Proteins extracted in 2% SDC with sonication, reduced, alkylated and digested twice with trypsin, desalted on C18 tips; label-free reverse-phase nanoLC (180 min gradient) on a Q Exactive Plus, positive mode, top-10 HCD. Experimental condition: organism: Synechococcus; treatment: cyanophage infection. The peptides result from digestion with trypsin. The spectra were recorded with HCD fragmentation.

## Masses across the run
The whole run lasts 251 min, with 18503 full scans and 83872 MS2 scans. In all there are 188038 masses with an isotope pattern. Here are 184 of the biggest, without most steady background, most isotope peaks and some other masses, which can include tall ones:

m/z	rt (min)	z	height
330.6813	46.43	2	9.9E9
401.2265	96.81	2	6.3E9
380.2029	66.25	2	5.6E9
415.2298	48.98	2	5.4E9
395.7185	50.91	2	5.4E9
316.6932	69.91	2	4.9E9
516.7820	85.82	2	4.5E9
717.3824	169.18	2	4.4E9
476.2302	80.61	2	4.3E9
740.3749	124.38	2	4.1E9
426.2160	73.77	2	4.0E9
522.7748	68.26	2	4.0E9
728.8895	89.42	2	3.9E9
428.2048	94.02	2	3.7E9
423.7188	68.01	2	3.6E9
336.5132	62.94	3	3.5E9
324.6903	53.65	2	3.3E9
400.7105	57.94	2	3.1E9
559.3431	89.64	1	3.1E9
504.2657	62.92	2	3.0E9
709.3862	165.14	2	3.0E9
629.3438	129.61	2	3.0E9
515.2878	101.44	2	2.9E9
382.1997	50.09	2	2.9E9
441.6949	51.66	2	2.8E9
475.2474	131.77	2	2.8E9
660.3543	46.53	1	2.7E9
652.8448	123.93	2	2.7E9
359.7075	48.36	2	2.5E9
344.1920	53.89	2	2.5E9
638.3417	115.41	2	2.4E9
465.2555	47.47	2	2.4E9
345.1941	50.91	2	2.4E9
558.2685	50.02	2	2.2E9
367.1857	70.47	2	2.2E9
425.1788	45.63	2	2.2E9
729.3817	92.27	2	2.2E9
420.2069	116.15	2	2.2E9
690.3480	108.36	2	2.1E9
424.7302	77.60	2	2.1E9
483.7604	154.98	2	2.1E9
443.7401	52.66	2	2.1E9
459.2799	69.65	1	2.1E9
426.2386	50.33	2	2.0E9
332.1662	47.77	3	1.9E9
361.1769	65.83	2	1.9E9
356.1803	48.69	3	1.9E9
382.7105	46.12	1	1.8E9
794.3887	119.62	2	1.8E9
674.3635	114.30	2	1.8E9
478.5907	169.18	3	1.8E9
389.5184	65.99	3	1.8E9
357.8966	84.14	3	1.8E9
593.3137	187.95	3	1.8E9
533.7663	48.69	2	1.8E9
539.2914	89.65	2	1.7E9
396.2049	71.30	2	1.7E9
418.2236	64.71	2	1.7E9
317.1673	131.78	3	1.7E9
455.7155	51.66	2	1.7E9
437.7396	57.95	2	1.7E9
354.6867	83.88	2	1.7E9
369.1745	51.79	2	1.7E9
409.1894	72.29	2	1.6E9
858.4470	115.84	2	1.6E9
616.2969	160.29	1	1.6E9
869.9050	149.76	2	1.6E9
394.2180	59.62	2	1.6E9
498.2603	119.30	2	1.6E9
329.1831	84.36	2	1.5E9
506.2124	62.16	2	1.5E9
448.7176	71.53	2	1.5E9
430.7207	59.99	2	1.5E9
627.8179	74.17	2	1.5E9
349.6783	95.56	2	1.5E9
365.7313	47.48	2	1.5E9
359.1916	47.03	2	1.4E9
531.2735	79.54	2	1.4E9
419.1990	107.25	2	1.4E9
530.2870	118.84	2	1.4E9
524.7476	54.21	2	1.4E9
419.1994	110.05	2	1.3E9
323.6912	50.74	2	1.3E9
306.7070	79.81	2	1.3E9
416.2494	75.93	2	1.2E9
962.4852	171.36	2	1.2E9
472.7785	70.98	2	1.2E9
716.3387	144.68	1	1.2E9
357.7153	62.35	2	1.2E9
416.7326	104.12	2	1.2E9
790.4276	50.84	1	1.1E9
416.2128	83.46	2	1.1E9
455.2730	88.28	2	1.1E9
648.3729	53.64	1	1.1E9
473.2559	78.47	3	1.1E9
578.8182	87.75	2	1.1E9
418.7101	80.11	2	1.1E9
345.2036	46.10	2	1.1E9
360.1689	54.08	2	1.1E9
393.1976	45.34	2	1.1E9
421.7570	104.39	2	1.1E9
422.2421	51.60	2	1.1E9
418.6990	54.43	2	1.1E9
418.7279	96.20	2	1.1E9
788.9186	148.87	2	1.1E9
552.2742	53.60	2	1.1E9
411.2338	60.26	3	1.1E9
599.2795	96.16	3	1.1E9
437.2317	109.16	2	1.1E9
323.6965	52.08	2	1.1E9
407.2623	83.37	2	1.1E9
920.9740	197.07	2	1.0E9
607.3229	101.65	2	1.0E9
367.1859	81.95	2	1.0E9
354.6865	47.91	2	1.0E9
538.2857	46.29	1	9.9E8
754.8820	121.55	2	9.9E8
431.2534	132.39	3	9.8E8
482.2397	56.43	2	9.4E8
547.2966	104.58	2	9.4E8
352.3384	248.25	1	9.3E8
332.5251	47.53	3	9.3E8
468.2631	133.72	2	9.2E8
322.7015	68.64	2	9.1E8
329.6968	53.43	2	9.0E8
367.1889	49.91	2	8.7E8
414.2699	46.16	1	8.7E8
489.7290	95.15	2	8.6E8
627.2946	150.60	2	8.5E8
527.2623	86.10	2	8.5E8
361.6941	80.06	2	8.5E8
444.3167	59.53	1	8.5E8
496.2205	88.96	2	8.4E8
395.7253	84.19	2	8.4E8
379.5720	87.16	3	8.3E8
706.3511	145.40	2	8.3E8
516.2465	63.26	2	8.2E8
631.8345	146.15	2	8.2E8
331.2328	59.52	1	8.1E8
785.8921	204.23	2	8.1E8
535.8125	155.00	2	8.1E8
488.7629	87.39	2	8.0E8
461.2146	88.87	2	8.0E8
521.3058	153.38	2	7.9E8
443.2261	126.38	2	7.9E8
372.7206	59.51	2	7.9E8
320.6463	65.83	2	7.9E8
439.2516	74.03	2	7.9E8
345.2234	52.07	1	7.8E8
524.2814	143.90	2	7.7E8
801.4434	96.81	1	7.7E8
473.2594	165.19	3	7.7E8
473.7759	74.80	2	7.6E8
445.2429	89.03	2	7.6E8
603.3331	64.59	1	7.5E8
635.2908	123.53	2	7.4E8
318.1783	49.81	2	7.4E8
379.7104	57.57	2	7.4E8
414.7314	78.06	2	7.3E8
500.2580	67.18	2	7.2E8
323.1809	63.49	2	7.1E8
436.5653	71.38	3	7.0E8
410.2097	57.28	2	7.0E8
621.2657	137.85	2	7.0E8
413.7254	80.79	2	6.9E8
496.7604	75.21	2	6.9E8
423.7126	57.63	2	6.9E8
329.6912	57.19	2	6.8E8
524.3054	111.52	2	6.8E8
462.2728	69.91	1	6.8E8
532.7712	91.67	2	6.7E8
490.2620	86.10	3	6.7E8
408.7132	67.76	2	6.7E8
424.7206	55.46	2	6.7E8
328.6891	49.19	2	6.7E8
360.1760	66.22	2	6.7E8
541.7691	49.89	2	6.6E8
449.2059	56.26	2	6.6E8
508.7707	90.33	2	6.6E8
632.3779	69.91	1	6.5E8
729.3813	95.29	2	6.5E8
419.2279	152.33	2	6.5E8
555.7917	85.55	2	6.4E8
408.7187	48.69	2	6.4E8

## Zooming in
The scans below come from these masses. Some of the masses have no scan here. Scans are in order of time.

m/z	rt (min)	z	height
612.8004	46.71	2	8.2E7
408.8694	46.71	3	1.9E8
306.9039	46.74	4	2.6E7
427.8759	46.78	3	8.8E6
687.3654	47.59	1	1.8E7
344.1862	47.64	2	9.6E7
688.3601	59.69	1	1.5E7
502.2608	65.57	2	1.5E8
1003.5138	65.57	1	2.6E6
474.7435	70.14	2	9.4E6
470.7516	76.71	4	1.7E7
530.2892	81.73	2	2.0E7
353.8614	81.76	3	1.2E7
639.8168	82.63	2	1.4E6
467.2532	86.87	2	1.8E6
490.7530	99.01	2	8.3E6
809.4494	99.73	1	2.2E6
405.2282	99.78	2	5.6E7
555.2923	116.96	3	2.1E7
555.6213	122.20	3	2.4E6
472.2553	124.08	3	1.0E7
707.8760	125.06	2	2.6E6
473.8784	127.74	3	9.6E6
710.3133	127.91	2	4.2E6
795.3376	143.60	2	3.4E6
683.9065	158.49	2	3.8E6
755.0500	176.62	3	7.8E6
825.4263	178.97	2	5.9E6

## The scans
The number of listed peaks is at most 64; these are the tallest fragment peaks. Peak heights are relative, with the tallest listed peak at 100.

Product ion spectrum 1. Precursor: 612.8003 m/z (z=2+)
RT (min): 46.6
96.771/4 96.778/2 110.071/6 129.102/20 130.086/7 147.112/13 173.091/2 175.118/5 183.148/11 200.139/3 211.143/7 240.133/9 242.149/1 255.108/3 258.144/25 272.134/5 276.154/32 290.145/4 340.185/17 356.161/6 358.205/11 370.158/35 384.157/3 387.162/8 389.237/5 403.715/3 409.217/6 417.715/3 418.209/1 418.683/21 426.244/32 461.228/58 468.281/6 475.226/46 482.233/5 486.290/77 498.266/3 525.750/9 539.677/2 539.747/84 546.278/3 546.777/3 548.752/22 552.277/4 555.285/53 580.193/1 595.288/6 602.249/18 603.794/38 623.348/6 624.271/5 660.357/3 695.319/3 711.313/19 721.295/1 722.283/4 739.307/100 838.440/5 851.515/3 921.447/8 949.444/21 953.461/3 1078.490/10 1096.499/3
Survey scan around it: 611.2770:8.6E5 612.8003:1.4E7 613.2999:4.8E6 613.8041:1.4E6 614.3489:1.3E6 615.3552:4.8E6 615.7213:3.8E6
Call: DRDSQHPIEK [99%]
Labelled peaks:
imm. H 110.071
y1-H2O 129.102
y1-NH3 130.086
y1 147.112
int. PI-CO 183.148
int. PI 211.143
b2-NH3 255.108
y2-H2O 258.144
b2 272.134
y2 276.154
int. PIE 340.185
b6++ 370.158
b3 387.162
y3 389.237
b7++ 418.683
y4-H2O 468.281
b8++ 475.226
y4 486.290
b9++ 539.747
y9-H2O++ 546.278
y9-NH3++ 546.777
y9++ 555.285
b5 602.249
precursor-H2O++ 603.794
y5 623.348
a6 711.313
b6-H2O 721.295
b6-NH3 722.283
b6 739.307
y7 838.440
a8 921.447
b8 949.444
y8 953.461
b9 1078.490

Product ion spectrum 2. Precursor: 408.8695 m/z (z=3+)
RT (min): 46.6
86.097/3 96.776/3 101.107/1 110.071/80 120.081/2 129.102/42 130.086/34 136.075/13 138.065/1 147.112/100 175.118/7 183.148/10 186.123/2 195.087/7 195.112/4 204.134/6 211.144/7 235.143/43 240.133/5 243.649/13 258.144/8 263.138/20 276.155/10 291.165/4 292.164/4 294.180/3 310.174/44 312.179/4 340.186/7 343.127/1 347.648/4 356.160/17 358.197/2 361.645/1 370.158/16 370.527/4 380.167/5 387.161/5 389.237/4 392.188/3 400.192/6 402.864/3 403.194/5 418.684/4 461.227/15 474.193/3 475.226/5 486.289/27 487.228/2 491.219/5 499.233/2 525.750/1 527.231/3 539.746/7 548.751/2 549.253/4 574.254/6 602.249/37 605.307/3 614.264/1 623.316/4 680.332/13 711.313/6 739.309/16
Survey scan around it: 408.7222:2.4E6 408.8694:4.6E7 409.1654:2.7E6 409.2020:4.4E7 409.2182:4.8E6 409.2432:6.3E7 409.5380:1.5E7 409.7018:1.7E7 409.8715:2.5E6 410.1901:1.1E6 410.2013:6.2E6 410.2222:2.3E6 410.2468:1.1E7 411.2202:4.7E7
The same neutral mass as scan 1, in a different charge state and at about the same time. Shared peaks include that scan's b6++, b7++, b8++, b9++, y1, y2, y3 and y4.
Call: DRDSQHPIEK [99%]
Labelled peaks:
imm. L/I 86.097
imm. K 101.107
imm. H 110.071
y1-H2O 129.102
y1-NH3 130.086
y1 147.112
int. PI-CO 183.148
int. PI 211.144
y4++ 243.649
y2-H2O 258.144
y2 276.155
y5++ 312.179
int. PIE 340.186
b6-NH3++ 361.645
b6++ 370.158
y9+++ 370.527
b3 387.161
y3 389.237
precursor-H2O+++ 402.864
precursor-NH3+++ 403.194
b7++ 418.684
b4 474.193
b8++ 475.226
y4 486.289
b9++ 539.746
a5 574.254
b5 602.249
a6 711.313
b6 739.309

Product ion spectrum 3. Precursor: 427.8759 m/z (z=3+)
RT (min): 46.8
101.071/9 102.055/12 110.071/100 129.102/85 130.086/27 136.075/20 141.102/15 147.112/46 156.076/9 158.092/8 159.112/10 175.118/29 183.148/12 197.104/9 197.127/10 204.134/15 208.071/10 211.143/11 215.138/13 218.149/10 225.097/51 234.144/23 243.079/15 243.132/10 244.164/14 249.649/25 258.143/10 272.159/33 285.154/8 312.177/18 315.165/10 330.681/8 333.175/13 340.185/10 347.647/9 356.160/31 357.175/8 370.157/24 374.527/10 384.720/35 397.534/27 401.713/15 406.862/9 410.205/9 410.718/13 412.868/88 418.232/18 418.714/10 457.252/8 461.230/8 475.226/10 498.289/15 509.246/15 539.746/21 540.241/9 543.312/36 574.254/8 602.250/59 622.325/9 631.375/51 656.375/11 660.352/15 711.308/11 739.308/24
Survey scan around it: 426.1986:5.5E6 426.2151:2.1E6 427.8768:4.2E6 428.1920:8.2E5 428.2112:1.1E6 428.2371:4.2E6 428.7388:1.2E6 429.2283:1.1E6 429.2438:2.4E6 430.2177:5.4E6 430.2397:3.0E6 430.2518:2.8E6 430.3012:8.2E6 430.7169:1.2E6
Call: DRDSQHPIE[+57.0215]K [40%]; or other [60%]
Labelled peaks:
imm. Q 101.071
imm. H 110.071
y1-H2O 129.102
y1-NH3 130.086
y1 147.112
y4++ 272.159
y2-H2O 315.165
y2 333.175
b6++ 370.157
b8++ 475.226
y4 543.312
a5 574.254
b5 602.250
a6 711.308
b6 739.308

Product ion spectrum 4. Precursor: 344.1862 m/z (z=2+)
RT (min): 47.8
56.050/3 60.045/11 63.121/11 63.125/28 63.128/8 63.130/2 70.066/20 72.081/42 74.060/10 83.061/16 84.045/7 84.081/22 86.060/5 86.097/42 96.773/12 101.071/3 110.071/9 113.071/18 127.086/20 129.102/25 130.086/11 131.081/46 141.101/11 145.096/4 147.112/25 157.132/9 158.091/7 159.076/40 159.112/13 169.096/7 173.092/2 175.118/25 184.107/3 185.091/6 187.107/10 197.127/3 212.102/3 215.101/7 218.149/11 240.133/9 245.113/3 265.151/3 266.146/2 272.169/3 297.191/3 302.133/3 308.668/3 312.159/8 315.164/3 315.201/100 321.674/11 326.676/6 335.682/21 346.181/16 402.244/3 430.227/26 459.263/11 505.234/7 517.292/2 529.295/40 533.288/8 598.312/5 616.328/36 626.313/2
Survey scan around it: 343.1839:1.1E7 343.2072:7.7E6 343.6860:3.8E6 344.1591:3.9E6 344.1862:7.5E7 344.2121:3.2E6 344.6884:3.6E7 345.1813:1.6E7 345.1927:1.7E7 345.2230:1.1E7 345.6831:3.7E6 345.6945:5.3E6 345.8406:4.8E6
Call: ASVDPAK [99%]
Labelled peaks:
imm. S 60.045
imm. P 70.066
imm. V 72.081
imm. K-NH3 84.081
y1-H2O 129.102
y1-NH3 130.086
a2 131.081
int. PA-CO 141.101
y1 147.112
b2 159.076
int. SV-CO 159.112
int. PA 169.096
int. SV 187.107
int. VD 215.101
y2 218.149
b3-H2O 240.133
y5++ 265.151
y3-H2O 297.191
int. SVD 302.133
y6++ 308.668
y3 315.201
y4 430.227
y5 529.295
y6-H2O 598.312
y6 616.328

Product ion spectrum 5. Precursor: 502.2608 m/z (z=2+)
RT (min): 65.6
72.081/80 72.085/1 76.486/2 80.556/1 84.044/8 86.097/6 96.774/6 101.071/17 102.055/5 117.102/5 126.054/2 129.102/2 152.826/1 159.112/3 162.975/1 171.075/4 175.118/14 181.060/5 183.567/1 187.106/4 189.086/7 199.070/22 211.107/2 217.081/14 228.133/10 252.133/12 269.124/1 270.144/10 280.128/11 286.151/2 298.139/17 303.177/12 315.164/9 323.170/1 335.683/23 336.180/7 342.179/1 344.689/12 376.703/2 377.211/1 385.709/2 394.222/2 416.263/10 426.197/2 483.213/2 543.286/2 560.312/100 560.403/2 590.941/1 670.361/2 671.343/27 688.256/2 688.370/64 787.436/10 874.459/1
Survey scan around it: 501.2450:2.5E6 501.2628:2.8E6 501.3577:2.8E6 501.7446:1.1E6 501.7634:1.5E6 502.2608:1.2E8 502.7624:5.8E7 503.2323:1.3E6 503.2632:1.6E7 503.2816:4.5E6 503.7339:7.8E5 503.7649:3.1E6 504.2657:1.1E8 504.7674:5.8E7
Call: ESVQGSIQR [99%]
Labelled peaks:
imm. V 72.081
imm. E-H2O 84.044
imm. L/I 86.097
imm. Q 101.071
a1 102.055
int. SV-CO 159.112
y1 175.118
int. SV 187.106
a2 189.086
b2-H2O 199.070
b2 217.081
int. VQ 228.133
y2-NH3 286.151
b3-H2O 298.139
y2 303.177
int. SVQ 315.164
y6-H2O++ 335.683
y6-NH3++ 336.180
y6++ 344.689
y7-NH3++ 385.709
y7++ 394.222
y3 416.263
b4-H2O 426.197
b5-H2O 483.213
y5-NH3 543.286
y5 560.312
y6-H2O 670.361
y6-NH3 671.343
y6 688.370
y7 787.436
y8 874.459

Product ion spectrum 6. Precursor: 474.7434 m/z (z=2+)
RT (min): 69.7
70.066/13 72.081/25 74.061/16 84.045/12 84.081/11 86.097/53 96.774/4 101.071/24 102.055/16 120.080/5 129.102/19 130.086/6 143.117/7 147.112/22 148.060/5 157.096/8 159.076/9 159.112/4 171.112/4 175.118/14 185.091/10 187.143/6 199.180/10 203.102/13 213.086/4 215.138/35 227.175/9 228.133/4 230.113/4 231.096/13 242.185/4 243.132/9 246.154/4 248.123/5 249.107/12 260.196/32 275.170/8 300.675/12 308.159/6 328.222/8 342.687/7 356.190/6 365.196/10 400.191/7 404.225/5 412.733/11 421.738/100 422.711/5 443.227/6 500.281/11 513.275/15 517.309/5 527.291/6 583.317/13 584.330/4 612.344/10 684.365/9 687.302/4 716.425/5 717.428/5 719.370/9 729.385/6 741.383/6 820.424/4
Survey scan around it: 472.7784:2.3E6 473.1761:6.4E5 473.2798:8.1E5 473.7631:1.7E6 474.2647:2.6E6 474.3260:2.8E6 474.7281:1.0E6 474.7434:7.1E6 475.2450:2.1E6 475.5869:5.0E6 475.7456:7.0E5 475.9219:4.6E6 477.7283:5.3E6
Call: [+57.0215]-ATDVMVAGK [40%]; or other [60%]
Labelled peaks:
imm. V 72.081
imm. T 74.061
imm. K-NH3 84.081
a1 101.071
y1-H2O 129.102
y1-NH3 130.086
y1 147.112
b2 230.113
y3 275.170
y7 719.370
y8 820.424

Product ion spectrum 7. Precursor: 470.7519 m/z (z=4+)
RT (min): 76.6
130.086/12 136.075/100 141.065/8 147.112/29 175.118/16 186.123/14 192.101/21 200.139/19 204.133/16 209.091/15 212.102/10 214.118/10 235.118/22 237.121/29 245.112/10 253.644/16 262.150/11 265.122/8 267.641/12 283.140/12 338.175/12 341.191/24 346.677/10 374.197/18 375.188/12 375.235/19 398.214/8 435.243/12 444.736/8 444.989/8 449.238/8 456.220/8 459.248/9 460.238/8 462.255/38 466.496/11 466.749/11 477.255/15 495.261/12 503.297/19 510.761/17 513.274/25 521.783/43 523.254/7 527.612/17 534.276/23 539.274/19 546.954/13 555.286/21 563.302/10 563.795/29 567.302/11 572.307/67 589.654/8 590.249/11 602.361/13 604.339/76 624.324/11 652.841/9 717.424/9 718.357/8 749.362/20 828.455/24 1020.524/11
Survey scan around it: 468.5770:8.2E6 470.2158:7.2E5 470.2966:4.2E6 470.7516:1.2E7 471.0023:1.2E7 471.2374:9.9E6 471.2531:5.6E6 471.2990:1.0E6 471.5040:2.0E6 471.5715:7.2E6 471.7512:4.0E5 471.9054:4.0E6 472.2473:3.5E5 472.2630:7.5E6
Call: not identified

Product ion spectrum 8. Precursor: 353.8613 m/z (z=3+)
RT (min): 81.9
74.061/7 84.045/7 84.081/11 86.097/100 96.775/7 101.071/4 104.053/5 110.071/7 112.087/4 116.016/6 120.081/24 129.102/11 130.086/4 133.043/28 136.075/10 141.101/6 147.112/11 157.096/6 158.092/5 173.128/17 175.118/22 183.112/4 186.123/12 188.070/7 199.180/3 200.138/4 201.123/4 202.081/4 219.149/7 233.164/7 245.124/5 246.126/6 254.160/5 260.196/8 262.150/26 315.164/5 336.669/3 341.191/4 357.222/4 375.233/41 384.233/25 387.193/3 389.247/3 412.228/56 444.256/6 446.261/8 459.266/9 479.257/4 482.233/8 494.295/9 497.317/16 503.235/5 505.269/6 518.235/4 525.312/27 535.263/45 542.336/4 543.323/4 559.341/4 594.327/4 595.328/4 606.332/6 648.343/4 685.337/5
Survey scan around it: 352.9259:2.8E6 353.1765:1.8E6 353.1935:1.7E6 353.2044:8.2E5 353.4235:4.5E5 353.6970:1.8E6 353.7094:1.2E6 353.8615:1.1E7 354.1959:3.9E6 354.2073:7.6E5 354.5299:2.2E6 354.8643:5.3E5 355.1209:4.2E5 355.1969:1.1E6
Call: RPSALC[+57.0215]LSR [99%]
Labelled peaks:
imm. L/I 86.097
imm. R-NH3 112.087
imm. C(cam) 133.043
y1-NH3 158.092
int. LS-CO 173.128
y1 175.118
int. LS-H2O 183.112
int. LS 201.123
y2-NH3 245.124
b2 254.160
y2 262.150
b3 341.191
y3-H2O 357.222
y3 375.233
a4 384.233
b4 412.228
a5 497.317
y4-NH3 518.235
b5 525.312
y4 535.263
y5 648.343
b6 685.337

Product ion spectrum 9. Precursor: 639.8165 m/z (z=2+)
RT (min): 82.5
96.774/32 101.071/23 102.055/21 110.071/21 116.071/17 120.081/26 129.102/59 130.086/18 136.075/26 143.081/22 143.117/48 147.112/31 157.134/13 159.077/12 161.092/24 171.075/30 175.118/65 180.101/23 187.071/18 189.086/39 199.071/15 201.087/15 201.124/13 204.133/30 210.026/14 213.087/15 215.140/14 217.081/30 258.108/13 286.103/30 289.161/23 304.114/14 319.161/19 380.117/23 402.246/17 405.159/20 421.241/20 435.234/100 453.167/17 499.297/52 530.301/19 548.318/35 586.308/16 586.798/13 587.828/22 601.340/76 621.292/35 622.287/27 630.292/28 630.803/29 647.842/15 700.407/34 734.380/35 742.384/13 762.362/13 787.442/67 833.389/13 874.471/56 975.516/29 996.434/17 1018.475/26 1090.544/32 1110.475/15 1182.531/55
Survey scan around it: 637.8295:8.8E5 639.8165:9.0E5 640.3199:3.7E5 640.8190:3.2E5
Call: STDTSSVAQLNR [99%]
Labelled peaks:
imm. Q 101.071
a2 161.092
b2-H2O 171.075
y1 175.118
b2 189.086
b3-H2O 286.103
y2 289.161
b3 304.114
y3 402.246
b4 405.159
y4 530.301
y5 601.340
y6 700.407
y7 787.442
y8 874.471
y9 975.516
y10 1090.544

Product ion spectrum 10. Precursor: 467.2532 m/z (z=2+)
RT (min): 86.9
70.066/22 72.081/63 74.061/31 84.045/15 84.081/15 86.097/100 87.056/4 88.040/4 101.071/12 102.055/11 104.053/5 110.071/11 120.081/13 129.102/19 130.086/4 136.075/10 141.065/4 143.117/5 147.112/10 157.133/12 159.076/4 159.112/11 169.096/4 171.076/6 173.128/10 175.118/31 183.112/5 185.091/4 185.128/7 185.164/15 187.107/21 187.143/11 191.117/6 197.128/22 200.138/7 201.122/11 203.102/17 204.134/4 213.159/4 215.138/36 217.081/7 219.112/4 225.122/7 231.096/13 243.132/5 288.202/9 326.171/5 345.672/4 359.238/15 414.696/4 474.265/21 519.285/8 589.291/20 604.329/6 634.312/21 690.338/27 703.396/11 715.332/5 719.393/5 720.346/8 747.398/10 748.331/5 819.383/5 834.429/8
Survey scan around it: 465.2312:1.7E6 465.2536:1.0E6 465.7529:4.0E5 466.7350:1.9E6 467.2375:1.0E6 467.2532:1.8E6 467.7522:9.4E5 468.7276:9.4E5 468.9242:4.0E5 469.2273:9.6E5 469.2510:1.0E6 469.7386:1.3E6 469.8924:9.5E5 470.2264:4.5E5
Call: VSLN[+0.9840]SSAVR [99%]
Labelled peaks:
imm. V 72.081
imm. L/I 86.097
a2 159.112
b2-H2O 169.096
y1 175.118
b2 187.107
y5 519.285
y6 634.312
y7 747.398
y8 834.429

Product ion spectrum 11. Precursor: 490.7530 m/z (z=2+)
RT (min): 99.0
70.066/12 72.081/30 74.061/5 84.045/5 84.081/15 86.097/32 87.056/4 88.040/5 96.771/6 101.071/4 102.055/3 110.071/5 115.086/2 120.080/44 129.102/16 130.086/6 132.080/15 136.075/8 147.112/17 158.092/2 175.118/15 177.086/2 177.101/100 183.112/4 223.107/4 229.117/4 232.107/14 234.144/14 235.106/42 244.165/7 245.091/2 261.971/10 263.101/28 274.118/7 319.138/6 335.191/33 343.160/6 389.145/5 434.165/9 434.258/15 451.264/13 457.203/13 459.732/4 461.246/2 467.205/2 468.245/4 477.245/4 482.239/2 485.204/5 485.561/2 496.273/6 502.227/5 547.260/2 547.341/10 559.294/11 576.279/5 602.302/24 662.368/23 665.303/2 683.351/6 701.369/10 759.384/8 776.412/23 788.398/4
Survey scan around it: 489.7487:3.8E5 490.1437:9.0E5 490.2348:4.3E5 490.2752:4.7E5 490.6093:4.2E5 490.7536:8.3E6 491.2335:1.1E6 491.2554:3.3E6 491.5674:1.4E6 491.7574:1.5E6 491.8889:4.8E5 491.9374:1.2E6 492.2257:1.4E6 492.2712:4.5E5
Call: [+57.0215]-FNDLVTSK [85%]; or other [15%]
Labelled peaks:
imm. V 72.081
imm. T 74.061
imm. K-NH3 84.081
imm. L/I 86.097
imm. N 87.056
imm. D 88.040
imm. F 120.080
y1-H2O 129.102
y1-NH3 130.086
y1 147.112
a1 177.101
int. DL 229.117
y2 234.144
b2 319.138
y3 335.191
int. NDL 343.160
b3 434.165
y4 434.258
precursor-NH3++ 482.239
y5 547.341
y6 662.368
y7-NH3 759.384
y7 776.412

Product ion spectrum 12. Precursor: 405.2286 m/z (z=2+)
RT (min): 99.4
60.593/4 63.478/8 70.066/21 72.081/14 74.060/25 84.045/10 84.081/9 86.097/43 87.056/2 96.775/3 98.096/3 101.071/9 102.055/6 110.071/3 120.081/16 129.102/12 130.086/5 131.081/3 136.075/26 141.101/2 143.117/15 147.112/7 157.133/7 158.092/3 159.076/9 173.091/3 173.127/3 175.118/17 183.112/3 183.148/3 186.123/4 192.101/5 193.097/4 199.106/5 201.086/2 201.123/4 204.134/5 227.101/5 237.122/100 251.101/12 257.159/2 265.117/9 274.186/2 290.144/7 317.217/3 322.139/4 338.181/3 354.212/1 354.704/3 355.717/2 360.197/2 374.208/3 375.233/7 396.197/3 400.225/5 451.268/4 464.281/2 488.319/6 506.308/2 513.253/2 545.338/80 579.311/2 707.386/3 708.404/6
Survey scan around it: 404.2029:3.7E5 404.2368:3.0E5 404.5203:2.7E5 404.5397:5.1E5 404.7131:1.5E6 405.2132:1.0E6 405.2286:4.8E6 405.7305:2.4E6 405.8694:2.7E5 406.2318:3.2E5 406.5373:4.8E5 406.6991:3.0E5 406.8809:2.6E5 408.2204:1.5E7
Call: SALSLYR [85%]; or other [15%]
Labelled peaks:
imm. L/I 86.097
a2 131.081
imm. Y 136.075
y1-NH3 158.092
b2 159.076
y1 175.118
y2 338.181
y3 451.268

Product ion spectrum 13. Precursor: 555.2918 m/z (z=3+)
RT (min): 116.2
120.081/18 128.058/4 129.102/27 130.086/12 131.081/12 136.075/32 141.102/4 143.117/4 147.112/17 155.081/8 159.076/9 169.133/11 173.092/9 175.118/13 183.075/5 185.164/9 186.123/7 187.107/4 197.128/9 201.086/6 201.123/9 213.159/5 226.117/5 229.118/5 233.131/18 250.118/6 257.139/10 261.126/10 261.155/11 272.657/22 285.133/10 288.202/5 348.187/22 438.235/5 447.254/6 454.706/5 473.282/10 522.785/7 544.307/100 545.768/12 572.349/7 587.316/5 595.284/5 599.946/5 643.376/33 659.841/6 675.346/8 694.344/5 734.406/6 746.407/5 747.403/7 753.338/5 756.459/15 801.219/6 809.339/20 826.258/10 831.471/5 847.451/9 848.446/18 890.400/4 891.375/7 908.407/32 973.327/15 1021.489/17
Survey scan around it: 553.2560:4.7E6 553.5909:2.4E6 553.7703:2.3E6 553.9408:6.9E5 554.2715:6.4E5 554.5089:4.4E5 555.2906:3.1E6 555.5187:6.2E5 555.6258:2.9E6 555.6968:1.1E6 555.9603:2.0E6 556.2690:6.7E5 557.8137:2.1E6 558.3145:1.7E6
Call: SKNNSYDVIVPVSGGK [99%]
Labelled peaks:
y1-H2O 129.102
y1-NH3 130.086
y3++ 131.081
imm. Y 136.075
y1 147.112
int. VP-CO 169.133
int. VI-CO 185.164
y2-H2O 186.123
y2-NH3 187.107
int. VP 197.128
int. VI 213.159
y3 261.155
y6++ 272.657
y4 348.187
y5 447.254
b8++ 454.706
y6 544.307
y7 643.376
y8 756.459
b7 809.339
b8-H2O 890.400
b8-NH3 891.375
b8 908.407
b9 1021.489

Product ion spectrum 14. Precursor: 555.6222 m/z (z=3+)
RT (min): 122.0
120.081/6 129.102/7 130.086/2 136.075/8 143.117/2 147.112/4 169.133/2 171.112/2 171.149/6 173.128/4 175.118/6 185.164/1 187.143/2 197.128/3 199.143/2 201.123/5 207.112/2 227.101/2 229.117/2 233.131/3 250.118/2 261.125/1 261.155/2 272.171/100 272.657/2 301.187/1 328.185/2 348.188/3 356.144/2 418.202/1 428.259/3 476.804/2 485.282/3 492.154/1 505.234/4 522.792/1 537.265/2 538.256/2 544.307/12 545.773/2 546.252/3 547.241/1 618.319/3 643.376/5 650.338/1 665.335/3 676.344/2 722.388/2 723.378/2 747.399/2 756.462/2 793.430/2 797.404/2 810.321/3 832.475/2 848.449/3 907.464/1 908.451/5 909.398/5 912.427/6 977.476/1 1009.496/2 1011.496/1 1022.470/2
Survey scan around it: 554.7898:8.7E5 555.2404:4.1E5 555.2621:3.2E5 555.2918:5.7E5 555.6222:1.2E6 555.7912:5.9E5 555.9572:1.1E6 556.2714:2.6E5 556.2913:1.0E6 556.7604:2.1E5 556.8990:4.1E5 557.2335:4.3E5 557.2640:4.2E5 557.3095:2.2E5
Call: SKNN[+0.9840]SYDVIVPVSGGK [45%]; or SKN[+0.9840]NSYDVIVPVSGGK [40%]; or other [15%]
Labelled peaks for the leading candidate:
y1-H2O 129.102
y1-NH3 130.086
imm. Y 136.075
y1 147.112
y3 261.155
y6++ 272.657
y4 348.188
y6 544.307
y7 643.376
b12-H2O++ 650.338
y8 756.462
b7 810.321
b8 909.398
b9 1022.470

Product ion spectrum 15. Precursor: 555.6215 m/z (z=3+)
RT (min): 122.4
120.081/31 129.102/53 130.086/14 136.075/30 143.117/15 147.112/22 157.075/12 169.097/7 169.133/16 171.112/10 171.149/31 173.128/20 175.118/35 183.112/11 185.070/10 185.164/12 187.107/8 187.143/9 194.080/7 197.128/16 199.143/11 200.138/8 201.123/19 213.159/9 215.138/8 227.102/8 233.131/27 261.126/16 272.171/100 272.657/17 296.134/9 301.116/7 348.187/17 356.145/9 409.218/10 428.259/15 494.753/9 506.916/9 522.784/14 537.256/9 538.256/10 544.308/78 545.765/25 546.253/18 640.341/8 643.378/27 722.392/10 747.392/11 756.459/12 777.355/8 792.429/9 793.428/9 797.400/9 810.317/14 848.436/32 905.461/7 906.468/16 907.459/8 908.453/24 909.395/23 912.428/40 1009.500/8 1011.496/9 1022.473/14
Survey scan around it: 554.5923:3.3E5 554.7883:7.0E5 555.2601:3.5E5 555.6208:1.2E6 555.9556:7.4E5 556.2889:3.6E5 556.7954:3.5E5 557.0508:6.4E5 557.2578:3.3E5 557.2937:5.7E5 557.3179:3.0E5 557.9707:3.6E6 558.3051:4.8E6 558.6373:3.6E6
Call: SKNN[+0.9840]SYDVIVPVSGGK [45%]; or SKN[+0.9840]NSYDVIVPVSGGK [45%]; or other [10%]
Labelled peaks for the leading candidate:
y1-H2O 129.102
y1-NH3 130.086
imm. Y 136.075
y1 147.112
y2-NH3 187.107
y6++ 272.657
y4 348.187
y6 544.308
y7 643.378
y8 756.459
b7 810.317
b8 909.395
b9 1022.473

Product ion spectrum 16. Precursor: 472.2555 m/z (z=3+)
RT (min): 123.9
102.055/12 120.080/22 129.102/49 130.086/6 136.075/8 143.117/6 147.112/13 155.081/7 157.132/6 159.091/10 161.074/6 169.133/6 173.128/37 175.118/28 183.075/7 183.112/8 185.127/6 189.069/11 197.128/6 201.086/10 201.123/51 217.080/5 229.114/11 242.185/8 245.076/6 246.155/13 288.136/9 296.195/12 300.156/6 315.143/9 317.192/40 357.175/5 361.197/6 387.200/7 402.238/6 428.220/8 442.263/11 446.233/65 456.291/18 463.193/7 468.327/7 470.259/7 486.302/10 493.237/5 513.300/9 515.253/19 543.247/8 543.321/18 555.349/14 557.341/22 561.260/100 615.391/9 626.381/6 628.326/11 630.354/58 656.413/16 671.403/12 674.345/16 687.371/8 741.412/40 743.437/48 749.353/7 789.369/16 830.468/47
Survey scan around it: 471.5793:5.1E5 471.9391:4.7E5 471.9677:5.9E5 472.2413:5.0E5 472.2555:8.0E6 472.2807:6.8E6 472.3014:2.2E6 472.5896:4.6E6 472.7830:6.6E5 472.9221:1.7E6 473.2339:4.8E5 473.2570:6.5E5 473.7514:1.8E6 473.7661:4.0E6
Call: LKEALADLDEAAR [99%]
Labelled peaks:
imm. E 102.055
y1 175.118
b2 242.185
y2 246.155
int. LAD 300.156
y3 317.192
y4-H2O 428.220
b4 442.263
y4 446.233
y5-H2O 543.247
b5 555.349
y5 561.260
b6 626.381
y6 674.345
b7 741.412
y7 789.369

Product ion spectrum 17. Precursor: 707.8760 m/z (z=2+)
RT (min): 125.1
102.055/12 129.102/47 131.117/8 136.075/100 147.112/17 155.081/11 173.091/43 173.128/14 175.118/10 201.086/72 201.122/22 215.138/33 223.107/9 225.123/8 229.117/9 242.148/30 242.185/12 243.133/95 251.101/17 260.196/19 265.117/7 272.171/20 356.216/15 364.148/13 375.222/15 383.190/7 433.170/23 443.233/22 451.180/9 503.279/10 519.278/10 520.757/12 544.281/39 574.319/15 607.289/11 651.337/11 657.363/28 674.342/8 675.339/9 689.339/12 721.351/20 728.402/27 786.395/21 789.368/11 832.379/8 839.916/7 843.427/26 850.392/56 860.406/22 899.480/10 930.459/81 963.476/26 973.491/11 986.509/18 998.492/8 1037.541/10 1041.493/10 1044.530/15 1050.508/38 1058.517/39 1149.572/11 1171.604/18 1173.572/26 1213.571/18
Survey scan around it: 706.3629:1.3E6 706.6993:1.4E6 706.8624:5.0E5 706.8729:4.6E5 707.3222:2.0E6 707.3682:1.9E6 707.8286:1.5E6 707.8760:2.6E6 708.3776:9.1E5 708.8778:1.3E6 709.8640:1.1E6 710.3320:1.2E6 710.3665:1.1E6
Same neutral mass as scan 16, at another charge. Shared peaks include scan 16's b2, y1, y6 and y7.
Call: LKEALADLDEAAR [90%]
Labelled peaks:
imm. E 102.055
y1 175.118
b2 242.185
y12++ 651.337
y6 674.342
y7 789.368
y8 860.406
y9 973.491
y10 1044.530
y11 1173.572
Apparently also in the isolation window: LEIQSDALTGNPR (2+, m/z 707.37): b2 243.133, y2 272.171, b3 356.216, y4 443.233, y5 544.281, y6 657.363, y7 728.402, y8 843.427, y9 930.459, y10 1058.517, y11 1171.604

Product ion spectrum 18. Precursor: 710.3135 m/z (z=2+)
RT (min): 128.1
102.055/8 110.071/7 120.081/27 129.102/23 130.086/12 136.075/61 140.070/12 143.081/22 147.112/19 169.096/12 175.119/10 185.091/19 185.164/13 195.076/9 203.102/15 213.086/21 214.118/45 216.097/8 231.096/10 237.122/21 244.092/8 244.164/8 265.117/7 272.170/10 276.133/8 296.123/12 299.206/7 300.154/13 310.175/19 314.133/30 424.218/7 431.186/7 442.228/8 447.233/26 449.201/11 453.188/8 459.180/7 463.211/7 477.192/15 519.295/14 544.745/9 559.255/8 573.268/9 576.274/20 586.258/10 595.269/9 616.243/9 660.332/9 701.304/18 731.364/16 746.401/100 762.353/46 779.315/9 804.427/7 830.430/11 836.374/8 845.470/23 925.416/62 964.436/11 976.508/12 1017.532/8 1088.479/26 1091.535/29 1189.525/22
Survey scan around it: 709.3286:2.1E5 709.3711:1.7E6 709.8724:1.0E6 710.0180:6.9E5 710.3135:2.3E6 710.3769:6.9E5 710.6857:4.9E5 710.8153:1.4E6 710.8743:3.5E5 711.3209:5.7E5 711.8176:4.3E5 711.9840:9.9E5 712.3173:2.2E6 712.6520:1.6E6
Call: ETTYYWEHYK [99%]
Labelled peaks:
a1 102.055
imm. H 110.071
y1-H2O 129.102
y1-NH3 130.086
imm. Y 136.075
y1 147.112
a2 203.102
b2-H2O 213.086
b2 231.096
int. TY-CO 237.122
int. TY 265.117
y2 310.175
b3-H2O 314.133
y3 447.233
int. WEH 453.188
y6++ 463.211
b4-H2O 477.192
y7++ 544.745
y4 576.274
y8-H2O++ 586.258
y8++ 595.269
precursor-H2O++ 701.304
y5 762.353
y6 925.416
y7 1088.479
y8 1189.525

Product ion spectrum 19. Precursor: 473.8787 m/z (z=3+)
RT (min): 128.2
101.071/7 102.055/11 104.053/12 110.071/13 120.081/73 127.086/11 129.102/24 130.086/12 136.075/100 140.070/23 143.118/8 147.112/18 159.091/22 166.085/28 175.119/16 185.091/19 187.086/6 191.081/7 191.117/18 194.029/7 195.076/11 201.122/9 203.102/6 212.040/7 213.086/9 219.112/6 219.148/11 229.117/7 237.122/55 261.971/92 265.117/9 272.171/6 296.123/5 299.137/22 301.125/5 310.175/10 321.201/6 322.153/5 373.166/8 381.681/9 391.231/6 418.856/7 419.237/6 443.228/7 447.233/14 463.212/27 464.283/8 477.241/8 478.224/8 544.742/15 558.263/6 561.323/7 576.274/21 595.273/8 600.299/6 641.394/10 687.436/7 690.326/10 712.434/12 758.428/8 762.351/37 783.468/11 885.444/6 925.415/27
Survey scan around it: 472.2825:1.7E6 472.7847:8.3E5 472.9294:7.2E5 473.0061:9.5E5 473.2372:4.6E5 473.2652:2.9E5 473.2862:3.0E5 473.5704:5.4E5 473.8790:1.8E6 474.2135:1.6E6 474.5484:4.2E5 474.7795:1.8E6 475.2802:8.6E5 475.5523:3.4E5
The same neutral mass as scan 18, at another charge and at about the same time. Shared peaks include scan 18's y1, y2, y3, y4, y5, y6, y6++ and y7++.
Call: ETTYYWEHYK [99%]
Labelled peaks:
a1 102.055
imm. H 110.071
y1-H2O 129.102
y1-NH3 130.086
imm. Y 136.075
y1 147.112
imm. W 159.091
a2 203.102
b2-H2O 213.086
y2 310.175
y5-NH3++ 373.166
y5++ 381.681
y3 447.233
y6++ 463.212
y7++ 544.742
y4-H2O 558.263
y4 576.274
y5 762.351
y6 925.415

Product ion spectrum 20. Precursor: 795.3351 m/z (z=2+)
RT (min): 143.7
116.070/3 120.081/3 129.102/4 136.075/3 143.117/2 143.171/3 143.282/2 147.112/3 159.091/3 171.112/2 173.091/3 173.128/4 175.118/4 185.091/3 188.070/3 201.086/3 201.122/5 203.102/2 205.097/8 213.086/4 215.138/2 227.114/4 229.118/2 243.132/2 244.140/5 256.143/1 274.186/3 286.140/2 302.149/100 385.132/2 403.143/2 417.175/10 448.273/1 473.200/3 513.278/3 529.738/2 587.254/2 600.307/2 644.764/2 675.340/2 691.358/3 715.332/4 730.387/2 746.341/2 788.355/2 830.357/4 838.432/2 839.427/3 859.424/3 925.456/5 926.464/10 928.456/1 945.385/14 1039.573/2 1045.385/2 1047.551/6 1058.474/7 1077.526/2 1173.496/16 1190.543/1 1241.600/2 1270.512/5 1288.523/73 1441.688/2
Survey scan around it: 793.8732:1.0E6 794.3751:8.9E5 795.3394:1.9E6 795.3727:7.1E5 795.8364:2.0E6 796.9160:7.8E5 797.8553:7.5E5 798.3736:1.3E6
Call: SRPTASDDDLDDPW [99%]
Labelled peaks:
imm. W 159.091
int. TA 173.091
int. DP-CO 185.091
int. DL-CO 201.122
y1 205.097
int. DP 213.086
b2-NH3 227.114
int. DL 229.118
b2 244.140
y2 302.149
y3 417.175
b9++ 473.200
b5 513.278
b10++ 529.738
b11++ 587.254
b6 600.307
b12++ 644.764
b7 715.332
b8 830.357
b9 945.385
b10 1058.474
b11 1173.496
b12-H2O 1270.512
b12 1288.523

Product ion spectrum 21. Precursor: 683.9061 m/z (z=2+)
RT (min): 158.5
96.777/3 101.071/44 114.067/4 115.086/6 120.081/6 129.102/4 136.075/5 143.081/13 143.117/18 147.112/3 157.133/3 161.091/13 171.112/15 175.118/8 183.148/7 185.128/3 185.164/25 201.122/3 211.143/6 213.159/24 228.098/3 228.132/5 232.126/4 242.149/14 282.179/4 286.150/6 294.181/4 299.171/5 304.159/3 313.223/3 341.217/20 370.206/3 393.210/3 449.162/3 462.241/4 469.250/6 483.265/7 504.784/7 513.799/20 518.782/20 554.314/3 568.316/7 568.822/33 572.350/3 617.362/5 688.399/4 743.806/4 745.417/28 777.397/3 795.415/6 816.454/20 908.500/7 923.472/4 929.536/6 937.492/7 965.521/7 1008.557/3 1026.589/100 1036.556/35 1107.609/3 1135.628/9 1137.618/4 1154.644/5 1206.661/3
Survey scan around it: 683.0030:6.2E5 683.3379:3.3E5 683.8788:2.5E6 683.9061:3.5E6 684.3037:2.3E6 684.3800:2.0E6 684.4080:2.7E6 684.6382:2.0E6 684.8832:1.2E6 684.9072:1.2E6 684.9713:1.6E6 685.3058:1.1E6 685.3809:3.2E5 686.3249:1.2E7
Call: VLQPLAGATLVER [99%]
Labelled peaks:
imm. Q 101.071
int. LA-CO 157.133
y1 175.118
int. PL-CO 183.148
int. LA 185.128
a2 185.164
int. PL 211.143
b2 213.159
int. LQ 242.149
int. PLA 282.179
y2-H2O 286.150
y2 304.159
a3 313.223
b3 341.217
y10++ 513.799
y11-H2O++ 568.822
y5 617.362
y6 688.399
y7 745.417
y8 816.454
y9 929.536
y10 1026.589
y11-NH3 1137.618
y11 1154.644
Apparently also in the isolation window: VVMNHTIIGAVAAA (2+, m/z 683.88): y2 161.091, y3 232.126, b7 795.415, b8 908.500, b9 965.521, b10 1036.556, b11 1135.628, b12 1206.661

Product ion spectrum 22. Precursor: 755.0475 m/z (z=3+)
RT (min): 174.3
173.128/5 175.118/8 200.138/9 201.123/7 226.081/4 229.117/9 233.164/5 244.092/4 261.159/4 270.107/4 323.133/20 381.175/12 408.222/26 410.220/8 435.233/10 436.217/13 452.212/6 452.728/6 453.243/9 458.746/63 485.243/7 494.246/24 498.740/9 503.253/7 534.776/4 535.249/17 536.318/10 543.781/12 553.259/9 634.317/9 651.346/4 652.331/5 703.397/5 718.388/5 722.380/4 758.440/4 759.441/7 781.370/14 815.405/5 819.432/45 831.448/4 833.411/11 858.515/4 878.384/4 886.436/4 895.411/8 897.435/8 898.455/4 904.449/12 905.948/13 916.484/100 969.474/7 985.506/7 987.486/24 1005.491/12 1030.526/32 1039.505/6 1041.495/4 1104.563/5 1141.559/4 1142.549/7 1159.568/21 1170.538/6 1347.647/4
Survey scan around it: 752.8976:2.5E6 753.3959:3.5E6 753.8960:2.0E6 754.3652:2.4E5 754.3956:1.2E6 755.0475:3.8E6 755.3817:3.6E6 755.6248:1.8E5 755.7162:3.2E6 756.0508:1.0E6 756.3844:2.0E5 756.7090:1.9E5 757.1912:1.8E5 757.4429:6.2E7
Call: QPNIPPADATVENPPADLFTR [99%]
Labelled peaks:
int. TV-CO 173.128
y1 175.118
int. TV 201.123
int. EN-H2O 226.081
int. VE 229.117
int. LF-CO 233.164
int. EN 244.092
int. LF 261.159
b3-NH3 323.133
int. PPAD 381.175
y7++ 410.220
b4-H2O 435.233
b4-NH3 436.217
int. PPADA 452.212
b4 453.243
y8++ 458.746
y4 536.318
int. PPADAT 553.259
y5-NH3 634.317
y5 651.346
b7 718.388
y6 722.380
b8-H2O 815.405
y7 819.432
b8 833.411
b9-H2O 886.436
y17-NH3++ 897.435
b9 904.449
y17++ 905.948
y8 916.484
b10-H2O 987.486
b10 1005.491
y9 1030.526
b11 1104.563
y10-H2O 1141.559
y10-NH3 1142.549
y10 1159.568
b13 1347.647

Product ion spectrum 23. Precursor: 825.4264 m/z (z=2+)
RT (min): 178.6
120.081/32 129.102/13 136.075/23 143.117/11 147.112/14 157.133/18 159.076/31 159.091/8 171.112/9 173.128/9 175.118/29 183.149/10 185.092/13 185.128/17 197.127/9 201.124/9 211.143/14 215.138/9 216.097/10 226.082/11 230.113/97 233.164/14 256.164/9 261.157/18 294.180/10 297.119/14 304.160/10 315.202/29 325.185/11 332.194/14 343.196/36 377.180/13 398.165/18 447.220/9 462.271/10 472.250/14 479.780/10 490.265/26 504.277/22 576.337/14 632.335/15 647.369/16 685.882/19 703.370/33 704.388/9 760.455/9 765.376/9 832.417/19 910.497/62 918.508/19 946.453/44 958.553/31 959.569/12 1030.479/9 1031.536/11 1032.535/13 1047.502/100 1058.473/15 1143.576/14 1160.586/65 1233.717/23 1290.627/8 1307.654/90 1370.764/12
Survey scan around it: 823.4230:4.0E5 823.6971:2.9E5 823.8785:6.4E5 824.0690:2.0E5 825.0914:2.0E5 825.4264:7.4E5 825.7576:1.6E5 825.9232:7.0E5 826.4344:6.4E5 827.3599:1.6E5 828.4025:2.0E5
Call: SAAIFLTNEAQSLER [99%]
Labelled peaks:
imm. F 120.081
int. AI-CO 157.133
b2 159.076
int. SL-CO 173.128
y1 175.118
int. AI 185.128
int. LT-H2O 197.127
int. SL 201.124
int. LT 215.138
int. TN 216.097
b3 230.113
int. IF-CO 233.164
int. AAI 256.164
int. IF 261.157
y2 304.160
a4 315.202
b4-H2O 325.185
int. AIF 332.194
b4 343.196
a5 462.271
b5-H2O 472.250
b5 490.265
y4 504.277
y5 632.335
y6 703.370
b7 704.388
y7 832.417
y8 946.453
y9-NH3 1030.479
y9 1047.502
y10 1160.586
y11-NH3 1290.627
y11 1307.654

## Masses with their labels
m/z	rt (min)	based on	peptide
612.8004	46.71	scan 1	DRDSQHPIEK
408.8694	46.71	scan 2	DRDSQHPIEK
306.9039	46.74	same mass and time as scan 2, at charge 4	DRDSQHPIEK
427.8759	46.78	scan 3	DRDSQHPIE[+57.0215]K (only a guess)
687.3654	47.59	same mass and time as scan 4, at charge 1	ASVDPAK
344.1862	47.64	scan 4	ASVDPAK
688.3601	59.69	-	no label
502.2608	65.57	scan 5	ESVQGSIQR
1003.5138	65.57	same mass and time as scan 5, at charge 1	ESVQGSIQR
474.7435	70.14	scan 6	[+57.0215]-ATDVMVAGK (only a guess)
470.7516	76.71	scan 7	no label
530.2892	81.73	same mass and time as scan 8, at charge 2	RPSALC[+57.0215]LSR
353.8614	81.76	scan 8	RPSALC[+57.0215]LSR
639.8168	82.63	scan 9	STDTSSVAQLNR
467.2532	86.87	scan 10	VSLN[+0.9840]SSAVR
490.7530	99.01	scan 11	[+57.0215]-FNDLVTSK
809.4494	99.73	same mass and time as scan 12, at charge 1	SALSLYR
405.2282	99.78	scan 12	SALSLYR
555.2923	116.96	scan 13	SKNNSYDVIVPVSGGK
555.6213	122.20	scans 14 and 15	SKNN[+0.9840]SYDVIVPVSGGK (site uncertain)
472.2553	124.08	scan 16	LKEALADLDEAAR
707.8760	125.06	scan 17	LKEALADLDEAAR
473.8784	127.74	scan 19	ETTYYWEHYK
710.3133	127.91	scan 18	ETTYYWEHYK
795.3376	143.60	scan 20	SRPTASDDDLDDPW
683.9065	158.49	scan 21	VLQPLAGATLVER
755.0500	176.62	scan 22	QPNIPPADATVENPPADLFTR
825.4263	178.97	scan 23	SAAIFLTNEAQSLER